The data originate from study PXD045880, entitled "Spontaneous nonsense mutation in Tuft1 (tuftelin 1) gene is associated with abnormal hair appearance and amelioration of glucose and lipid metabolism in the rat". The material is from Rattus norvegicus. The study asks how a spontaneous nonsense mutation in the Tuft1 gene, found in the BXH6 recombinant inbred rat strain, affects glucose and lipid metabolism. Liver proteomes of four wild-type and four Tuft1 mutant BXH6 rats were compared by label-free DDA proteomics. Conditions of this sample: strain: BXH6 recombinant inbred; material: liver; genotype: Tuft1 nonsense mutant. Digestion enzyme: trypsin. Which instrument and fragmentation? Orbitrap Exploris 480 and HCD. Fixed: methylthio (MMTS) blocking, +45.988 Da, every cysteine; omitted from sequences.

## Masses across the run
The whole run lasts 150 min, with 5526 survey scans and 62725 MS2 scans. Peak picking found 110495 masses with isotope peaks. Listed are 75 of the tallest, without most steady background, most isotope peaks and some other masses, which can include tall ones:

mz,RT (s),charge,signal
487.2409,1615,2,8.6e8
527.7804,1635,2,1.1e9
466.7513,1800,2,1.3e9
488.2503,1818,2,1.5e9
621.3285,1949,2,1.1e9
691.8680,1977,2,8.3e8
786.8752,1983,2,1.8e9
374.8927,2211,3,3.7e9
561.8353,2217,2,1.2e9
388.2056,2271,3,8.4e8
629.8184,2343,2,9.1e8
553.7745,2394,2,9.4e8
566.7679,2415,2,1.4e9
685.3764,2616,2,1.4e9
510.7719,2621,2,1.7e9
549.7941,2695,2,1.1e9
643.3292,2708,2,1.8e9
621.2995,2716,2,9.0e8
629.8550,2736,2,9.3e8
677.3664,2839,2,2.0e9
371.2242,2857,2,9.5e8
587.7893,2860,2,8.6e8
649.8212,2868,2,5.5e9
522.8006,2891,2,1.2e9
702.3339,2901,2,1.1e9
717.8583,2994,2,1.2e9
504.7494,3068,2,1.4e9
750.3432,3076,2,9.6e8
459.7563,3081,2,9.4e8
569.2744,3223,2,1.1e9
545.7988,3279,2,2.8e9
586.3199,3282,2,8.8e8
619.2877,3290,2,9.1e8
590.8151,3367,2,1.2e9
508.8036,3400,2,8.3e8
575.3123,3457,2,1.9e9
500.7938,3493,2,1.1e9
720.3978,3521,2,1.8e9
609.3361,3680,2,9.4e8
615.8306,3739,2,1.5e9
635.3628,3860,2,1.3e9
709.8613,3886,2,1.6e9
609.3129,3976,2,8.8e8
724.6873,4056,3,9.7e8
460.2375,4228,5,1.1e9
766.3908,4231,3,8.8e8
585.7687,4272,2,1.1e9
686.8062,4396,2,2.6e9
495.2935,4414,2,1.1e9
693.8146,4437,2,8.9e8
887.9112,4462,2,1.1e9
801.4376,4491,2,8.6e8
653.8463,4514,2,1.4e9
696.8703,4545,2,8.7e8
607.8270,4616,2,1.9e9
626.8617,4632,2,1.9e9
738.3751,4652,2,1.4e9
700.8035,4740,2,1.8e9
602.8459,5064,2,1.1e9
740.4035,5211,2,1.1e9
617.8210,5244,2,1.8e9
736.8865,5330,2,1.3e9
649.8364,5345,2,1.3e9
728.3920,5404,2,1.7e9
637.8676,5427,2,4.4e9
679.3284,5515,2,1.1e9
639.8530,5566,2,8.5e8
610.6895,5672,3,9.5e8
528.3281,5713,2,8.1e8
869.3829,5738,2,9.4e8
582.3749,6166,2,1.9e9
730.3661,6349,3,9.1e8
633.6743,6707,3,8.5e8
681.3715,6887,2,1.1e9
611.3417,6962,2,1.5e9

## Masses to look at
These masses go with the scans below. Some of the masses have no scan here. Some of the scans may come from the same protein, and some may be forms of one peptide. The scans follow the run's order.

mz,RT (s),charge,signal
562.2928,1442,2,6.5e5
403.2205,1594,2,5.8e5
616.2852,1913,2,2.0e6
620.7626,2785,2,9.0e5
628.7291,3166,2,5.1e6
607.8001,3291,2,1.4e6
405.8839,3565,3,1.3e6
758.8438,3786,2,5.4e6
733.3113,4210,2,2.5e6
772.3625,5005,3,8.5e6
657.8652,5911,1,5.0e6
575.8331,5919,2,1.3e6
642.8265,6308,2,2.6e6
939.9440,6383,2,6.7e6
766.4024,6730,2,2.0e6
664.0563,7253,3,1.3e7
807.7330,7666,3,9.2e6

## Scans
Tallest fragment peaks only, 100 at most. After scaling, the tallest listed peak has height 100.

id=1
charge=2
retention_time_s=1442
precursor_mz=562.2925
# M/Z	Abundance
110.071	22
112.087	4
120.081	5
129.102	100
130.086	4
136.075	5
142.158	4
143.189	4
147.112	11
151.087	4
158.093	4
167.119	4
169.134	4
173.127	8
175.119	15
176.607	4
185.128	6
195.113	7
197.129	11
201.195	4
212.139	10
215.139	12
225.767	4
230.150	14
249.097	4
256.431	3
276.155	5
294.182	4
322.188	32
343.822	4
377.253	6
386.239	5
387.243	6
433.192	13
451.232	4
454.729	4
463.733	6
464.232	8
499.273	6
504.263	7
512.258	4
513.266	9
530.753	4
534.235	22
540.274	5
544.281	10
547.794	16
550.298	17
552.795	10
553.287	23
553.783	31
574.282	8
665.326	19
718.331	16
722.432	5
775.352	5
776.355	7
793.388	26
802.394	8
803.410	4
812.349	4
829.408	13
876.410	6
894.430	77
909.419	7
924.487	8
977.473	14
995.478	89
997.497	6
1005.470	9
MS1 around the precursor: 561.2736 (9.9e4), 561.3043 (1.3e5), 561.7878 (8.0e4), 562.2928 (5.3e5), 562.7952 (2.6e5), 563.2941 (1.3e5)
Peaks accounted for:
- 175.119: y1
- 322.188: y2
- 451.232: y3
- 550.298: y4
- 665.326: y5
- 793.388: y6
- 894.430: y7
- 995.478: y8
- 230.150: b2
- 574.282: b5
- 802.394: b7
- 158.093: y1-NH3
- 776.355: y6-NH3
- 977.473: y8-H2O
- 212.139: b2-H2O
- 553.287: precursor-H2O++
- 112.087: Imm-R-NH3
- 120.081: Imm-F
- 553.783: precursor-H2O++ isotope
Top hit: KTTQDVEFR
Confidence: confident, 99%
Protein: Cytochrome P450 2C70 (Cyp2c70, P19225)

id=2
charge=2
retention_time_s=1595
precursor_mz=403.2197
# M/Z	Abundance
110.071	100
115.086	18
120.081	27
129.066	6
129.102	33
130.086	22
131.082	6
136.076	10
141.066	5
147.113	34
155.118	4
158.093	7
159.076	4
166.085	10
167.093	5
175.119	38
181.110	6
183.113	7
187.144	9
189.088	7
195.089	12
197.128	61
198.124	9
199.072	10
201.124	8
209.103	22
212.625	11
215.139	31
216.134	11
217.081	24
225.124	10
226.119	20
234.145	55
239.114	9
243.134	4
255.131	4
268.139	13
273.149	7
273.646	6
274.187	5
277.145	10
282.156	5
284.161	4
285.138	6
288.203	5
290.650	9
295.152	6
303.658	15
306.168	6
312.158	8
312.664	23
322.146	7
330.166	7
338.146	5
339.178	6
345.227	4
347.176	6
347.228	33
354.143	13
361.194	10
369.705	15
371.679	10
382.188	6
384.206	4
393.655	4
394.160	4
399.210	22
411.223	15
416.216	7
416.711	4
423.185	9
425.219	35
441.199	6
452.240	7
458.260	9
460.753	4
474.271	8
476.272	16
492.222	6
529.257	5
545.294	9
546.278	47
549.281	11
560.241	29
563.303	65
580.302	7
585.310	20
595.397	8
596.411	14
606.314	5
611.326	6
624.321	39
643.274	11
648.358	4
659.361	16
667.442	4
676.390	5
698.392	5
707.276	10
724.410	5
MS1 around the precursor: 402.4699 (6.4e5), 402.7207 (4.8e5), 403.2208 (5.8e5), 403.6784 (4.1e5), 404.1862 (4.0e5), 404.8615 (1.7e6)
Peaks accounted for:
- 147.113: y1
- 234.145: y2
- 347.228: y3
- 476.272: y4
- 563.303: y5
- 282.156: y5++
- 676.390: y6
- 243.134: b2
- 330.166: b3
- 129.102: y1-H2O
- 130.086: y1-NH3
- 216.134: y2-H2O
- 458.260: y4-H2O
- 545.294: y5-H2O
- 546.278: y5-NH3
- 273.149: y5-H2O++
- 273.646: y5-NH3++
- 659.361: y6-NH3
- 225.124: b2-H2O
- 312.158: b3-H2O
- 441.199: b4-H2O
- 215.139: a2
Top hit: ELSEISK
Confidence: confident, 99%
Protein: Acyl-coenzyme A synthetase ACSM2, mitochondrial (Acsm2, O70490)

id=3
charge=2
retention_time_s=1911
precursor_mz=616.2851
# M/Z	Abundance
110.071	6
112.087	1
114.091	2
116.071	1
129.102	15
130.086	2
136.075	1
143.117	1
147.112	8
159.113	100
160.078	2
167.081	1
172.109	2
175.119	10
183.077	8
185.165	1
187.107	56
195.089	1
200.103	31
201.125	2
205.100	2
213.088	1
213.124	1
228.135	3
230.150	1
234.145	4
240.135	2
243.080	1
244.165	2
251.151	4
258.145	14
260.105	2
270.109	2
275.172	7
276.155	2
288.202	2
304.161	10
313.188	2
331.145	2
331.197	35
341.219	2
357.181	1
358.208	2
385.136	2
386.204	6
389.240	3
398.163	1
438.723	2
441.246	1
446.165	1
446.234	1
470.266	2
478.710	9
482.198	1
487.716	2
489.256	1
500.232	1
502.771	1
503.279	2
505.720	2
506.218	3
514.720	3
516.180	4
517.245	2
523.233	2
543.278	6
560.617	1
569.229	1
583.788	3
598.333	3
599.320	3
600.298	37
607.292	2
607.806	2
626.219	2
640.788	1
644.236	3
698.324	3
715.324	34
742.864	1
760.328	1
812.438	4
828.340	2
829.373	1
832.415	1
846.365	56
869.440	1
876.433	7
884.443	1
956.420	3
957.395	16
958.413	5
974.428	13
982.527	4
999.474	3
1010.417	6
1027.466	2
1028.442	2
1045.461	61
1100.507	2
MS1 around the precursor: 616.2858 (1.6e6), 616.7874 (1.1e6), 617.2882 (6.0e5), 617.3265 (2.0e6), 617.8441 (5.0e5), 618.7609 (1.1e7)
Peaks accounted for:
- 147.112: y1
- 234.145: y2
- 331.197: y3
- 543.278: y5
- 600.298: y6
- 715.324: y7
- 846.365: y8
- 974.428: y9
- 487.716: y9++
- 1045.461: y10
- 523.233: y10++
- 187.107: b2
- 258.145: b3
- 386.204: b4
- 517.245: b5
- 129.102: y1-H2O
- 130.086: y1-NH3
- 313.188: y3-H2O
- 956.420: y9-H2O
- 957.395: y9-NH3
- 478.710: y9-H2O++
- 1028.442: y10-NH3
- 514.720: y10-NH3++
- 240.135: b3-H2O
- 159.113: a2
- 230.150: a3
- 358.208: a4
- 172.109: int AQ-CO
- 200.103: int AQ
- 213.088: int PD
- 260.105: int QM
- 270.109: int DGP
- 331.145: int AQM
- 385.136: int DGPD
Top hit: SVAQMDGPDPSK
Confidence: confident, 99%
Protein: Nicotinamide-nucleotide adenylyltransferase (Nmnat3, F7F588)

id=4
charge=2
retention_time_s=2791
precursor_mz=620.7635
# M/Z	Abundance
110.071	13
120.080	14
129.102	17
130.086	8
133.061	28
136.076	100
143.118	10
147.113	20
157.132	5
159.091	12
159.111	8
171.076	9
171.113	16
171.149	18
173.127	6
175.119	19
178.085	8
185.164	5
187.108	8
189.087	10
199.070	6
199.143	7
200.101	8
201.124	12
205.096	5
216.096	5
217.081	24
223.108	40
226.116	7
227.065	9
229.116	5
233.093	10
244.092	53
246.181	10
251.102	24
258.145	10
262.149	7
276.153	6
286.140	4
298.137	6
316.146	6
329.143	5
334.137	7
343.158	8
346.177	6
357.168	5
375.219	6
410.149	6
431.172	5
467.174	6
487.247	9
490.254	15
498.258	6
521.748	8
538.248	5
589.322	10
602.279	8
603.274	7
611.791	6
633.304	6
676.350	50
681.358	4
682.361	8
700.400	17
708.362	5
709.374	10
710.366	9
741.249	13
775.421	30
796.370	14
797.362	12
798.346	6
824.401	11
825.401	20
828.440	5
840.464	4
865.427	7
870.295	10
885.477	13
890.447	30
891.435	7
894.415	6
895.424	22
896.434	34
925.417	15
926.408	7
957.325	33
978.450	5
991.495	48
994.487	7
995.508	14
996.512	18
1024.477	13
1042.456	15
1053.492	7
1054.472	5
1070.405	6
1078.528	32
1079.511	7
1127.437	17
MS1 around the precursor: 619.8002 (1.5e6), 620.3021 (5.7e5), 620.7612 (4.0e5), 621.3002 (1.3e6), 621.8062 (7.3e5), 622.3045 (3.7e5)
Peaks accounted for:
- 147.113: y1
- 410.149: y3
- 741.249: y6
- 870.295: y7
- 957.325: y8
- 1070.405: y9
- 1127.437: y10
- 171.113: b2
- 129.102: y1-H2O
- 130.086: y1-NH3
- 143.118: a2
Top hit: LGLSESDENCK
Confidence: probable, 90%
Protein: ubiquitinyl hydrolase 1 (Usp24, A0A8I6A2B7)
Probable co-eluting peptide: YSTDVSVDEVK (2+), giving y2 246.181, b2 251.102, b4 467.174, y5 589.322, y6 676.350, y7 775.421, y8 890.447, y9 991.495, y10 1078.528

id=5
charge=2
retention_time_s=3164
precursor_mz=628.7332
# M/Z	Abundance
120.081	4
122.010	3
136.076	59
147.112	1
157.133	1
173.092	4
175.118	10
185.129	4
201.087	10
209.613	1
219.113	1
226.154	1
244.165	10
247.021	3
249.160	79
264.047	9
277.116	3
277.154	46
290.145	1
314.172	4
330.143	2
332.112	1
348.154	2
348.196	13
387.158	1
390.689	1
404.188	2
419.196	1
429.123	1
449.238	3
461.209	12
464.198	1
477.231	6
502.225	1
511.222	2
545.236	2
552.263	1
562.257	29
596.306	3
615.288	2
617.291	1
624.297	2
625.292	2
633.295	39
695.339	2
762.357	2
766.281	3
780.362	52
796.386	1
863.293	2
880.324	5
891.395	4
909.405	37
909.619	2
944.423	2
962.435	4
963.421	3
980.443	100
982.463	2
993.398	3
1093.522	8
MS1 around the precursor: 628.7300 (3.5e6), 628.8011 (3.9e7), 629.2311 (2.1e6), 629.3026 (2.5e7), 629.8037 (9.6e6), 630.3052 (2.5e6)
Peaks accounted for:
- 147.112: y1
- 244.165: y2
- 766.281: y6
- 880.324: y7
- 993.398: y8
- 264.047: b2
- 226.154: y2-H2O
- 863.293: y7-NH3
- 247.021: b2-NH3
- 122.010: a1
Top hit: CNINCEEDPK
Confidence: probable, 90%
Protein: Alpha-N-acetylgalactosaminidase (Naga, Q66H12)
Probable co-eluting peptide: YLAEFATGNDR (2+), giving y1 175.118, b2 277.154, y2 290.145, y3 404.188, y4 461.209, b4 477.231, y5 562.257, y6 633.295, b6 695.339, y7 780.362, b7 796.386, y8 909.405, y9 980.443, y10 1093.522

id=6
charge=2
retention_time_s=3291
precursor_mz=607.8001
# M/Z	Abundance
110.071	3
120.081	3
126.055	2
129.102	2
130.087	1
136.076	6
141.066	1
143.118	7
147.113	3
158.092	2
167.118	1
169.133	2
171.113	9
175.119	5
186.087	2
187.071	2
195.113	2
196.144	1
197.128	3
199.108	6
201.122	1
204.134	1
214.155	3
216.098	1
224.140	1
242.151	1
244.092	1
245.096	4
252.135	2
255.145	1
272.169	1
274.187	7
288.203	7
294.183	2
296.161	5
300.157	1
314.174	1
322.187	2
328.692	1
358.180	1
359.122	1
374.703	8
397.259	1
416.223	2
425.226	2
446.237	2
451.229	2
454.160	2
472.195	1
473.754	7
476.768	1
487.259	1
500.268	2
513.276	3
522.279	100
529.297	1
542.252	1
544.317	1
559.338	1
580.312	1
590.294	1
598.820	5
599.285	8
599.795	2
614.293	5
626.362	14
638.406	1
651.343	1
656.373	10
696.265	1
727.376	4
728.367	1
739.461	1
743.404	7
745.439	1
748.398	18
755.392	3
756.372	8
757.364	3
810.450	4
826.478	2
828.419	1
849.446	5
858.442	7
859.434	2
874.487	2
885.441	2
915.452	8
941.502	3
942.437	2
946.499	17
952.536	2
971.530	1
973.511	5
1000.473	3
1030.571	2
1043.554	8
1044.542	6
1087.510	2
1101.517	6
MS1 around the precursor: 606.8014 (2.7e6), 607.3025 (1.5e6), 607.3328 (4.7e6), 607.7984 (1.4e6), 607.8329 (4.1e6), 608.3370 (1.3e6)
Peaks accounted for:
- 175.119: y1
- 274.187: y2
- 446.237: y4
- 656.373: y6
- 328.692: y6++
- 743.404: y7
- 915.452: y9
- 1101.517: y11
- 171.113: b2
- 300.157: b3
- 158.092: y1-NH3
- 542.252: y11-H2O++
- 143.118: a2
Top hit: LGEGDSPLGDVR
Confidence: probable, 90%
Protein: Vasopressin V1a receptor (Avpr1a, P30560)
Probable co-eluting peptide: QSDGTLYEFR (2+), giving b2 216.098, y2 322.187, y3 451.229, y4 614.293, y5 727.376, y7 885.441, y8 1000.473, y9 1087.510

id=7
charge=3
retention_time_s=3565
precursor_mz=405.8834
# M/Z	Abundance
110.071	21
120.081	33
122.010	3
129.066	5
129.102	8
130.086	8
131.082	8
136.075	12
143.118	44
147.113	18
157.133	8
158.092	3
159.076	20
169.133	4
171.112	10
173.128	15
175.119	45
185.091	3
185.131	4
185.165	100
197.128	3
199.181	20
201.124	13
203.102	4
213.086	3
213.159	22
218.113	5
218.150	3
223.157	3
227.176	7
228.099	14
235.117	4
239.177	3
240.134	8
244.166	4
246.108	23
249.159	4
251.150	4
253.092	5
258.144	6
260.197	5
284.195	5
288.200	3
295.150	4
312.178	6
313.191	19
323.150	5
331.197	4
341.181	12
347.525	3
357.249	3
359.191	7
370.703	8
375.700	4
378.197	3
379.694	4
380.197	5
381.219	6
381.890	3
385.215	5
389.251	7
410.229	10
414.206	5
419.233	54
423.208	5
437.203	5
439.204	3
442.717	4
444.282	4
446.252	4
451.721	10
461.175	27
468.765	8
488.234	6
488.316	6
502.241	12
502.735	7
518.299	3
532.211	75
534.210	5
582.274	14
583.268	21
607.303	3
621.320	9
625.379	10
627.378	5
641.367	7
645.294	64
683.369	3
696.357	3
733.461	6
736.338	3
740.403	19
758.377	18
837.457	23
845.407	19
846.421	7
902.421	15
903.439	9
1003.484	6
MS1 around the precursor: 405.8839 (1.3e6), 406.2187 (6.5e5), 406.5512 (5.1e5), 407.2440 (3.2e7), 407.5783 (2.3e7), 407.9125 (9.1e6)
Peaks accounted for:
- 175.119: y1
- 312.178: y2
- 461.175: y3
- 532.211: y4
- 645.294: y5
- 323.150: y5++
- 758.377: y6
- 379.694: y6++
- 845.407: y7
- 423.208: y7++
- 902.421: y8
- 451.721: y8++
- 1003.484: y9
- 502.241: y9++
- 213.159: b2
- 158.092: y1-NH3
- 295.150: y2-NH3
- 414.206: y7-H2O++
- 442.717: y8-H2O++
- 185.165: a2
- 131.082: int TG-CO
- 159.076: int TG
- 173.128: int VT-CO
- 199.181: int LL-CO
- 201.124: int VT
- 227.176: int LL
- 228.099: int TGS-H2O
- 240.134: int VTG-H2O
- 246.108: int TGS
- 258.144: int VTG
- 359.191: int TGSL
- 110.071: Imm-H
Top hit: LVTGSLLACHR
Confidence: confident, 99%
Protein: ubiquitinyl hydrolase 1 (Usp24, A0A8I6A2B7)

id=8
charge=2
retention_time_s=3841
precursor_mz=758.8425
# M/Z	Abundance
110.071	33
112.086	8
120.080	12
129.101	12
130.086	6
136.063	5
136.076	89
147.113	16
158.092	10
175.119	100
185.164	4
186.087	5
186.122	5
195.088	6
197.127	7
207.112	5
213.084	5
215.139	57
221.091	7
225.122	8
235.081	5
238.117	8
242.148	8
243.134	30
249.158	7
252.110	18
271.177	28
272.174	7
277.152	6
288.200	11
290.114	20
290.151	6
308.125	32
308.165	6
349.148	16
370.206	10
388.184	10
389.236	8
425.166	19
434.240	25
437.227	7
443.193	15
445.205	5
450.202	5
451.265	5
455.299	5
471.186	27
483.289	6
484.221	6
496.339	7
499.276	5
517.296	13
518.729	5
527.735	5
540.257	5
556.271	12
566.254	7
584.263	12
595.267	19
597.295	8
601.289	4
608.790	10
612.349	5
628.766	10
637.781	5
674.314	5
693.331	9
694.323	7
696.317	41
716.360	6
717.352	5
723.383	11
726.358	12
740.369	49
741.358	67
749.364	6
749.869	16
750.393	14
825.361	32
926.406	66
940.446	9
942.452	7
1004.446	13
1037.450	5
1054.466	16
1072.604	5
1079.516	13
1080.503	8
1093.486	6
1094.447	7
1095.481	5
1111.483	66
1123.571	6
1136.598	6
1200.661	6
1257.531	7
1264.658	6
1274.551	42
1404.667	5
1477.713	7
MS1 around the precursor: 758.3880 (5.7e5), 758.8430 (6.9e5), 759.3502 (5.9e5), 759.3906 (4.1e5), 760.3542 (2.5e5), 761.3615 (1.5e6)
Peaks accounted for:
- 175.119: y1
- 425.166: y3
- 595.267: y5
- 696.317: y6
- 825.361: y7
- 926.406: y8
- 1054.466: y9
- 527.735: y9++
- 1111.483: y10
- 1274.551: y11
- 637.781: y11++
- 694.323: y12++
- 243.134: b2
- 158.092: y1-NH3
- 1037.450: y9-NH3
- 518.729: y9-H2O++
- 1093.486: y10-H2O
- 1257.531: y11-NH3
- 628.766: y11-H2O++
- 225.122: b2-H2O
- 388.184: b3-H2O
- 445.205: b4-H2O
- 674.314: b6-H2O
- 215.139: a2
- 186.087: int GQ
- 221.091: int YG
- 349.148: int YGQ
- 112.086: Imm-R-NH3
- 136.076: Imm-Y
Top hit: EIYGQTETGITCR
Confidence: confident, 99%
Protein: Acyl-coenzyme A synthetase ACSM2, mitochondrial (Acsm2, O70490)

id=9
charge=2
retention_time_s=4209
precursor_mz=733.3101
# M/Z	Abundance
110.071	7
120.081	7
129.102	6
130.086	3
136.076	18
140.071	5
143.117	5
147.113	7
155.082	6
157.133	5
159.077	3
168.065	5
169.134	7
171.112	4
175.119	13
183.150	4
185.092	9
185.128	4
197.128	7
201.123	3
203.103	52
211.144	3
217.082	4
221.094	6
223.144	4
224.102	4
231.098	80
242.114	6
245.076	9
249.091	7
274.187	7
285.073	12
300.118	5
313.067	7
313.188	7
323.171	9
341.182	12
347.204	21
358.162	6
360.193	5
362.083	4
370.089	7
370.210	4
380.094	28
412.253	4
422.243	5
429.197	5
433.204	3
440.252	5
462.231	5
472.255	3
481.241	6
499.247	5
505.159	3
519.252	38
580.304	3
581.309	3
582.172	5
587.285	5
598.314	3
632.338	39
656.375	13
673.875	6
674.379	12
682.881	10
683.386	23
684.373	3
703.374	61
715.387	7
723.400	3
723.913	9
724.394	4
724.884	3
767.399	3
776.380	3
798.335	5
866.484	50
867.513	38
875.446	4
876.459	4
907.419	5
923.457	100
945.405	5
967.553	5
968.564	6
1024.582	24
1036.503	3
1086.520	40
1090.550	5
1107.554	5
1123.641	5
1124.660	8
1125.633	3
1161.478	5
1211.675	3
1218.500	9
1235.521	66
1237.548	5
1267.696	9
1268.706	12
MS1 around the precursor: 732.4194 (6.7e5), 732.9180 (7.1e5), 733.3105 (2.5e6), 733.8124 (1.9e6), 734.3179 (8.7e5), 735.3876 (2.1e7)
Peaks accounted for:
- 175.119: y1
- 347.204: y3
- 462.231: y4
- 519.252: y5
- 632.338: y6
- 703.374: y7
- 923.457: y9
- 1086.520: y10
- 1235.521: y11
- 231.098: b2
- 380.094: b3
- 1218.500: y11-NH3
- 362.083: b3-H2O
- 582.172: b5-H2O
- 203.103: a2
- 143.117: int LG-CO
- 157.133: int AL-CO
- 171.112: int LG
- 185.128: int AL
- 221.094: int YG
- 285.073: int CY-CO
- 313.067: int CY
- 370.089: int CYG
- 136.076: Imm-Y
Top hit: TECYGYALGDATR
Confidence: confident, 99%
Protein: Serine/threonine-protein phosphatase 5 (Ppp5c, P53042)

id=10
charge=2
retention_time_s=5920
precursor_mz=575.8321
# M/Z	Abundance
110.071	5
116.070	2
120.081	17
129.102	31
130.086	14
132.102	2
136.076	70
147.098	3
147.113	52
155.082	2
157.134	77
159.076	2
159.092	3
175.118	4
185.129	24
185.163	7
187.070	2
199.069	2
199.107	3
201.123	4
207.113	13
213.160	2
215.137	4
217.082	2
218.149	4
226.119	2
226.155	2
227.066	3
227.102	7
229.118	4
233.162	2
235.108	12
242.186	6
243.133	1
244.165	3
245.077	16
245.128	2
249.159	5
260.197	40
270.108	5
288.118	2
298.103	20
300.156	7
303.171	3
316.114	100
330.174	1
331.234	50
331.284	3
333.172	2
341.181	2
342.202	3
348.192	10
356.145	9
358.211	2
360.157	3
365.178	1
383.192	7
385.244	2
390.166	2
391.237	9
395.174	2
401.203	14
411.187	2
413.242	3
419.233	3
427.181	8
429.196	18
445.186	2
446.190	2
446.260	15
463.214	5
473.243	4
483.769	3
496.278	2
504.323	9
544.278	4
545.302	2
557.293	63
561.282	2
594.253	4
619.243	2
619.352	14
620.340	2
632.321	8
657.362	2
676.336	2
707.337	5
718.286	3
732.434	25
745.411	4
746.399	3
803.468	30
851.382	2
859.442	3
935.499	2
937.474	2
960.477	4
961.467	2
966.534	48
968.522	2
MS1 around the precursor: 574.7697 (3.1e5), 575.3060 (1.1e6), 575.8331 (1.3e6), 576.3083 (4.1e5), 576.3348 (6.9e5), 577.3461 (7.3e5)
Peaks accounted for:
- 147.113: y1
- 260.197: y2
- 391.237: y3
- 504.323: y4
- 619.352: y5
- 732.434: y6
- 803.468: y7
- 966.534: y8
- 483.769: y8++
- 185.129: b2
- 348.192: b3
- 419.233: b4
- 129.102: y1-H2O
- 130.086: y1-NH3
- 242.186: y2-H2O
- 157.134: a2
- 201.123: int ID-CO
- 207.113: int YA-CO
- 229.118: int ID
- 235.108: int YA
- 300.156: int AID
- 342.202: int IDL
- 360.157: int DLM
- 413.242: int AIDL
- 473.243: int IDLM
- 136.076: Imm-Y
Top hit: AIYAIDLMLK
Confidence: confident, 99%
Protein: Tubulin tyrosine ligase like 12 (Ttll12, D4A1Q9)

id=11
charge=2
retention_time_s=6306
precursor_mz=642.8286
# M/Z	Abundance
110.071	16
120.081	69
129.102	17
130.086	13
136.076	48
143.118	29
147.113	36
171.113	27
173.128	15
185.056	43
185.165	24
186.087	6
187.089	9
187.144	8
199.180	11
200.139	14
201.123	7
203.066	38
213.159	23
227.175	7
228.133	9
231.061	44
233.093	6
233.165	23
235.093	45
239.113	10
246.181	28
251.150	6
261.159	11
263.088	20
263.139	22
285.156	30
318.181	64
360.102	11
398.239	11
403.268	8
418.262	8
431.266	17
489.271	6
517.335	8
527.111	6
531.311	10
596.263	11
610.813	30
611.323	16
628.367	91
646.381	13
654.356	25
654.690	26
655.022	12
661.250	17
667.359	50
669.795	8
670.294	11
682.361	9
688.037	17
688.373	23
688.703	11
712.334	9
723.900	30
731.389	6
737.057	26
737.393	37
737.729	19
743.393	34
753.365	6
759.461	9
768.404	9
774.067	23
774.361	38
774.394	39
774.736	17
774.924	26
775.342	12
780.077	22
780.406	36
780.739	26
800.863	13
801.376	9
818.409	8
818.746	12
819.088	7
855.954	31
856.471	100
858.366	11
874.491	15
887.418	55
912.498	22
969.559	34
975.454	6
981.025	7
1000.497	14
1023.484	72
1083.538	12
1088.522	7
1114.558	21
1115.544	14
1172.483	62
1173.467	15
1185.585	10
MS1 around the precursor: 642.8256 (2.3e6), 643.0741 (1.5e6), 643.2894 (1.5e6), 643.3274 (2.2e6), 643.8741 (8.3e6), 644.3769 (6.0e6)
Peaks accounted for:
- 147.113: y1
- 661.250: y5
- 887.418: y7
- 1000.497: y8
- 1185.585: y10
- 171.113: b2
- 285.156: b3
- 398.239: b4
- 129.102: y1-H2O
- 130.086: y1-NH3
- 200.139: y2-H2O
- 201.123: y2-NH3
- 143.118: a2
- 136.076: Imm-Y
Top hit: VANLLLCMYAK
Confidence: probable, 90%
Protein: Late endosomal/lysosomal adaptor, MAPK and MTOR activator 2 (Lamtor2, A0A1B0GWT7)
Probable co-eluting peptide: ICCDLEVLASK (2+), giving b2 263.088, y5 517.335, b4 527.111, y6 646.381, y7 759.461, y8 874.491, y9 1023.484, y10 1172.483

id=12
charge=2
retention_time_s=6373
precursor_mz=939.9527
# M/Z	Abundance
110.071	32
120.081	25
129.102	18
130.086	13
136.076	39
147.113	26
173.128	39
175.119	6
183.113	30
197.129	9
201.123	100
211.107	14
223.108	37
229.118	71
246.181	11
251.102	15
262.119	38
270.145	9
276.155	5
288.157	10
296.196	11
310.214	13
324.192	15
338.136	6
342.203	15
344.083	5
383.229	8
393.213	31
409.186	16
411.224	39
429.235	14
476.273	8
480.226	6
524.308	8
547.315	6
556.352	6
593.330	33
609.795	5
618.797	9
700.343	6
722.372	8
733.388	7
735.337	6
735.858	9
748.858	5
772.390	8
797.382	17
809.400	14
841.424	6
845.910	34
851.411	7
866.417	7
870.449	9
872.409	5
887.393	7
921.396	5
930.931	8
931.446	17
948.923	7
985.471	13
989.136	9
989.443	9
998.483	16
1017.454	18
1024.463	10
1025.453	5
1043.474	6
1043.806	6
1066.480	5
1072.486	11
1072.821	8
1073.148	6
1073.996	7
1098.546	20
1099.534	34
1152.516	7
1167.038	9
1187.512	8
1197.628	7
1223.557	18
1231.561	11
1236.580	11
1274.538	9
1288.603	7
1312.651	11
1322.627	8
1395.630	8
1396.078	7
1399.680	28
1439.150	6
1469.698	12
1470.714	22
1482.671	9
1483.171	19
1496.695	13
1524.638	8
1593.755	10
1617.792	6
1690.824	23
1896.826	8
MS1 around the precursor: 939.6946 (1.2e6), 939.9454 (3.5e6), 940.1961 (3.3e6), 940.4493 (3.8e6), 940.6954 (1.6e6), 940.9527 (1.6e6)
Peaks accounted for:
- 147.113: y1
- 276.155: y2
- 476.273: y4
- 547.315: y5
- 733.388: y6
- 870.449: y7
- 985.471: y8
- 1098.546: y9
- 1197.628: y10
- 1312.651: y11
- 1399.680: y12
- 700.343: y12++
- 1470.714: y13
- 735.858: y13++
- 1617.792: y14
- 809.400: y14++
- 866.417: y15++
- 262.119: b2
- 409.186: b3
- 480.226: b4
- 129.102: y1-H2O
- 130.086: y1-NH3
- 931.446: precursor-NH3++
- 110.071: Imm-H
- 120.081: Imm-F
Top hit: FNFASDVIDHWASLEK
Confidence: confident, 99%
Protein: Acyl-coenzyme A synthetase ACSM2, mitochondrial (Acsm2, O70490)

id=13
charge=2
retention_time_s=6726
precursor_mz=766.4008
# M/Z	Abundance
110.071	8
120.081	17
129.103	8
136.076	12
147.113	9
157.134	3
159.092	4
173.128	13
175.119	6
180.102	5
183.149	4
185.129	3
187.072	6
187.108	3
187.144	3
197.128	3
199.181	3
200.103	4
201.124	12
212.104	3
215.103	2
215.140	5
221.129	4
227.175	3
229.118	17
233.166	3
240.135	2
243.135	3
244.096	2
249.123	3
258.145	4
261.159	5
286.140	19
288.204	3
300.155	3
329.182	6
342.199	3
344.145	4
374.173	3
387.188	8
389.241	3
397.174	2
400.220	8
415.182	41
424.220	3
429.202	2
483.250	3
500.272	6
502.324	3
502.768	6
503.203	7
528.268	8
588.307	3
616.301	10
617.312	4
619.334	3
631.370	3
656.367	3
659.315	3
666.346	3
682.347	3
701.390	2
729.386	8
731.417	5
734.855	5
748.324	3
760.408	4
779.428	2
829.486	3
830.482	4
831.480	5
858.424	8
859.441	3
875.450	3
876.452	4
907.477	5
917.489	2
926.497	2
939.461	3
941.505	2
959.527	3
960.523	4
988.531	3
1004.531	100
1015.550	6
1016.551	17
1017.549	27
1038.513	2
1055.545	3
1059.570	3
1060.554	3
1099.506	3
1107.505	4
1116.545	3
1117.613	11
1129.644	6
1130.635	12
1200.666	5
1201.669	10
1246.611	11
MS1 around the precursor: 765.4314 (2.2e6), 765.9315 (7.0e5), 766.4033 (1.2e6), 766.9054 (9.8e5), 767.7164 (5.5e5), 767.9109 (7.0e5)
Peaks accounted for:
- 147.113: y1
- 389.241: y3
- 502.324: y4
- 631.370: y5
- 760.408: y6
- 907.477: y7
- 1004.531: y8
- 502.768: y8++
- 1117.613: y9
- 187.072: b2
- 286.140: b3
- 415.182: b4
- 528.268: b5
- 129.103: y1-H2O
- 397.174: b4-H2O
- 258.145: a3
- 387.188: a4
- 500.272: a5
- 344.145: int DVE
- 374.173: int PFE
- 616.301: int PFEEI
- 729.386: int PFEEIL
- 120.081: Imm-F
Top hit: ADVEIPFEEILEK
Confidence: confident, 99%
Protein: Wolframin ER transmembrane glycoprotein (Wfs1, E9PT53)

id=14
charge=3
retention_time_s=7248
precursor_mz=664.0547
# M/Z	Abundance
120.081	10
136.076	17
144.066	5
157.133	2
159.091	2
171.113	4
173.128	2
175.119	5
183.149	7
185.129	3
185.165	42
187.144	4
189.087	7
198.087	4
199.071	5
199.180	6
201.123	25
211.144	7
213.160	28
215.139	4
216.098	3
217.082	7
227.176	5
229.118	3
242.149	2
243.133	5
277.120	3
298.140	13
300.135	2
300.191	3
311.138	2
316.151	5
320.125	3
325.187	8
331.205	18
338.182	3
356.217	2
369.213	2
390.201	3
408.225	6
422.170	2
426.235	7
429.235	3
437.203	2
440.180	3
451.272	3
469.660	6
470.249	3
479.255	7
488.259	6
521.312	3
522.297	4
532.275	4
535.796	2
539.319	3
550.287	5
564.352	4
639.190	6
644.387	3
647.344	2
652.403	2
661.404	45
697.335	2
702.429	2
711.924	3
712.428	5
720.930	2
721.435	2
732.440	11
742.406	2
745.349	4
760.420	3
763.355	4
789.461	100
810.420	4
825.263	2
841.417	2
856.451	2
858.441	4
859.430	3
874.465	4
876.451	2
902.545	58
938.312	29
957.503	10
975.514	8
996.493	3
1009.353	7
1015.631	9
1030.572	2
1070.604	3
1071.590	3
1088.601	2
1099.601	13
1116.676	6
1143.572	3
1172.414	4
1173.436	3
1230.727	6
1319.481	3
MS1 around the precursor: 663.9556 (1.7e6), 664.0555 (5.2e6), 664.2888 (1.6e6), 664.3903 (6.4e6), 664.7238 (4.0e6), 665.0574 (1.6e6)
Peaks accounted for:
- 175.119: y1
- 338.182: y2
- 564.352: y4
- 661.404: y5
- 331.205: y5++
- 732.440: y6
- 789.461: y7
- 902.545: y8
- 1015.631: y9
- 1116.676: y10
- 1230.727: y11
- 720.930: y13++
- 213.160: b2
- 300.191: b3
- 550.287: b5
- 647.344: b6
- 760.420: b7
- 874.465: b8
- 975.514: b9
- 1088.601: b10
- 711.924: y13-H2O++
- 369.213: b4-H2O
- 532.275: b5-H2O
- 856.451: b8-H2O
- 957.503: b9-H2O
- 185.165: a2
- 171.113: int LG
- 173.128: int LS-CO
- 183.149: int PI-CO
- 187.144: int TL-CO
- 198.087: int NT-H2O
- 199.180: int LL-CO
- 201.123: int LS
- 211.144: int PI
- 215.139: int TL
- 216.098: int NT
- 227.176: int LL
- 242.149: int LGA
- 325.187: int PIN
- 426.235: int PINT
- 539.319: int PINTL
- 652.403: int PINTLL
- 136.076: Imm-Y
- 712.428: y13-H2O++ isotope
- 721.435: y13++ isotope
Top hit: VLSSYPINTLLGAPLIYR
Confidence: confident, 99%
Protein: Acyl-coenzyme A synthetase ACSM2, mitochondrial (Acsm2, O70490)
Probable co-eluting peptide: AIFWIEYVMR (2+), giving b2 185.129, y5 697.335, y6 810.420, y7 996.493, y8 1143.572

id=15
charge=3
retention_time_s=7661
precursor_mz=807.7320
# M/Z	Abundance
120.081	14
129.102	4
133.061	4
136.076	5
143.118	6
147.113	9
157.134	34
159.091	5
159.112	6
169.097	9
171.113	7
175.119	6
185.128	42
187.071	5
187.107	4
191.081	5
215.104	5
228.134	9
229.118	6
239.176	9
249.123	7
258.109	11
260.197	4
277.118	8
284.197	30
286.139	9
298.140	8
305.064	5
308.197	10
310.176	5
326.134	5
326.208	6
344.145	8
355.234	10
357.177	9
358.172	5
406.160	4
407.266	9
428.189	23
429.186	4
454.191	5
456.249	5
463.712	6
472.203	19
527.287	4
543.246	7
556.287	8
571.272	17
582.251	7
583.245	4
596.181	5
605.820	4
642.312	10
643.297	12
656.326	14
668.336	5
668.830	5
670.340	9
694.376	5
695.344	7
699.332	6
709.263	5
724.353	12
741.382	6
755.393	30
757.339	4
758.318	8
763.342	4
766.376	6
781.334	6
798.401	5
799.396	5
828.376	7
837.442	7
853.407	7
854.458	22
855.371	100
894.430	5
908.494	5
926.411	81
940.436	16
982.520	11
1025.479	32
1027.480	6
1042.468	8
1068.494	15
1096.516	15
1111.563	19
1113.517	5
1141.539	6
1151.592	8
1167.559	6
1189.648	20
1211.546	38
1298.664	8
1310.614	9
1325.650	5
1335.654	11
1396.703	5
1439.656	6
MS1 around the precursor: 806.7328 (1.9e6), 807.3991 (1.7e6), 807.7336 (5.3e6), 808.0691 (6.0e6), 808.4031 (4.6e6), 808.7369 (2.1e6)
Peaks accounted for:
- 147.113: y1
- 260.197: y2
- 407.266: y3
- 643.297: y5
- 758.318: y6
- 855.371: y7
- 428.189: y7++
- 926.411: y8
- 463.712: y8++
- 1025.479: y9
- 1096.516: y10
- 1211.546: y11
- 1310.614: y12
- 1439.656: y13
- 185.128: b2
- 284.197: b3
- 355.234: b4
- 527.287: b6
- 656.326: b7
- 755.393: b8
- 854.458: b9
- 982.520: b10
- 1111.563: b11
- 1325.650: b13
- 1396.703: b14
- 129.102: y1-H2O
- 157.134: a2
- 143.118: int VA-CO
- 169.097: int AP
- 171.113: int VA
- 187.071: int DA
- 187.107: int VD-CO
- 215.104: int VD
- 228.134: int VQ
- 229.118: int EV
- 258.109: int QE
- 286.139: int VDA
- 326.134: int DEV-H2O
- 344.145: int DEV
- 357.177: int VQE
- 456.249: int EVVQ
- 472.203: int QEVD
- 596.181: int PDCSF
- 120.081: Imm-F
Top hit: AIVAGDEVVQEVDAVAPDCSFLK
Confidence: confident, 99%
Protein: Acyl-coenzyme A synthetase ACSM2, mitochondrial (Acsm2, O70490)

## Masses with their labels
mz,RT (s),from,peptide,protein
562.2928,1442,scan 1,KTTQDVEFR,Cyp2c70
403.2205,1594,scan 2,ELSEISK,Acsm2
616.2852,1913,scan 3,SVAQMDGPDPSK,Nmnat3
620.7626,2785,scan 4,LGLSESDENCK,Usp24
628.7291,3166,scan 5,CNINCEEDPK,Naga
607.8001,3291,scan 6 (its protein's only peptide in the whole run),LGEGDSPLGDVR,Avpr1a (rests on one peptide)
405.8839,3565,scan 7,LVTGSLLACHR,Usp24
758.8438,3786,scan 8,EIYGQTETGITCR,Acsm2
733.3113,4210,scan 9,TECYGYALGDATR,Ppp5c
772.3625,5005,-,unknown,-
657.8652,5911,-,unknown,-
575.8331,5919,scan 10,AIYAIDLMLK,Ttll12
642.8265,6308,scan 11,VANLLLCMYAK,Lamtor2
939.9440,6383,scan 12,FNFASDVIDHWASLEK,Acsm2
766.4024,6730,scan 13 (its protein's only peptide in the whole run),ADVEIPFEEILEK,Wfs1 (rests on one peptide)
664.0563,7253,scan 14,VLSSYPINTLLGAPLIYR,Acsm2
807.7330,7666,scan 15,AIVAGDEVVQEVDAVAPDCSFLK,Acsm2

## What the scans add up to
- Scans 2, 8, 12, 14 and 15: 5 peptides of Acyl-coenzyme A synthetase ACSM2, mitochondrial (Acsm2, O70490). These scans cover residues 44-59, 85-91, 156-178, 299-316 and 359-371 of its 572 residues.
- Scans 4 and 7: 2 peptides of ubiquitinyl hydrolase 1 (Usp24, A0A8I6A2B7). These scans cover residues 160-170 and 688-698 of its 2637 residues.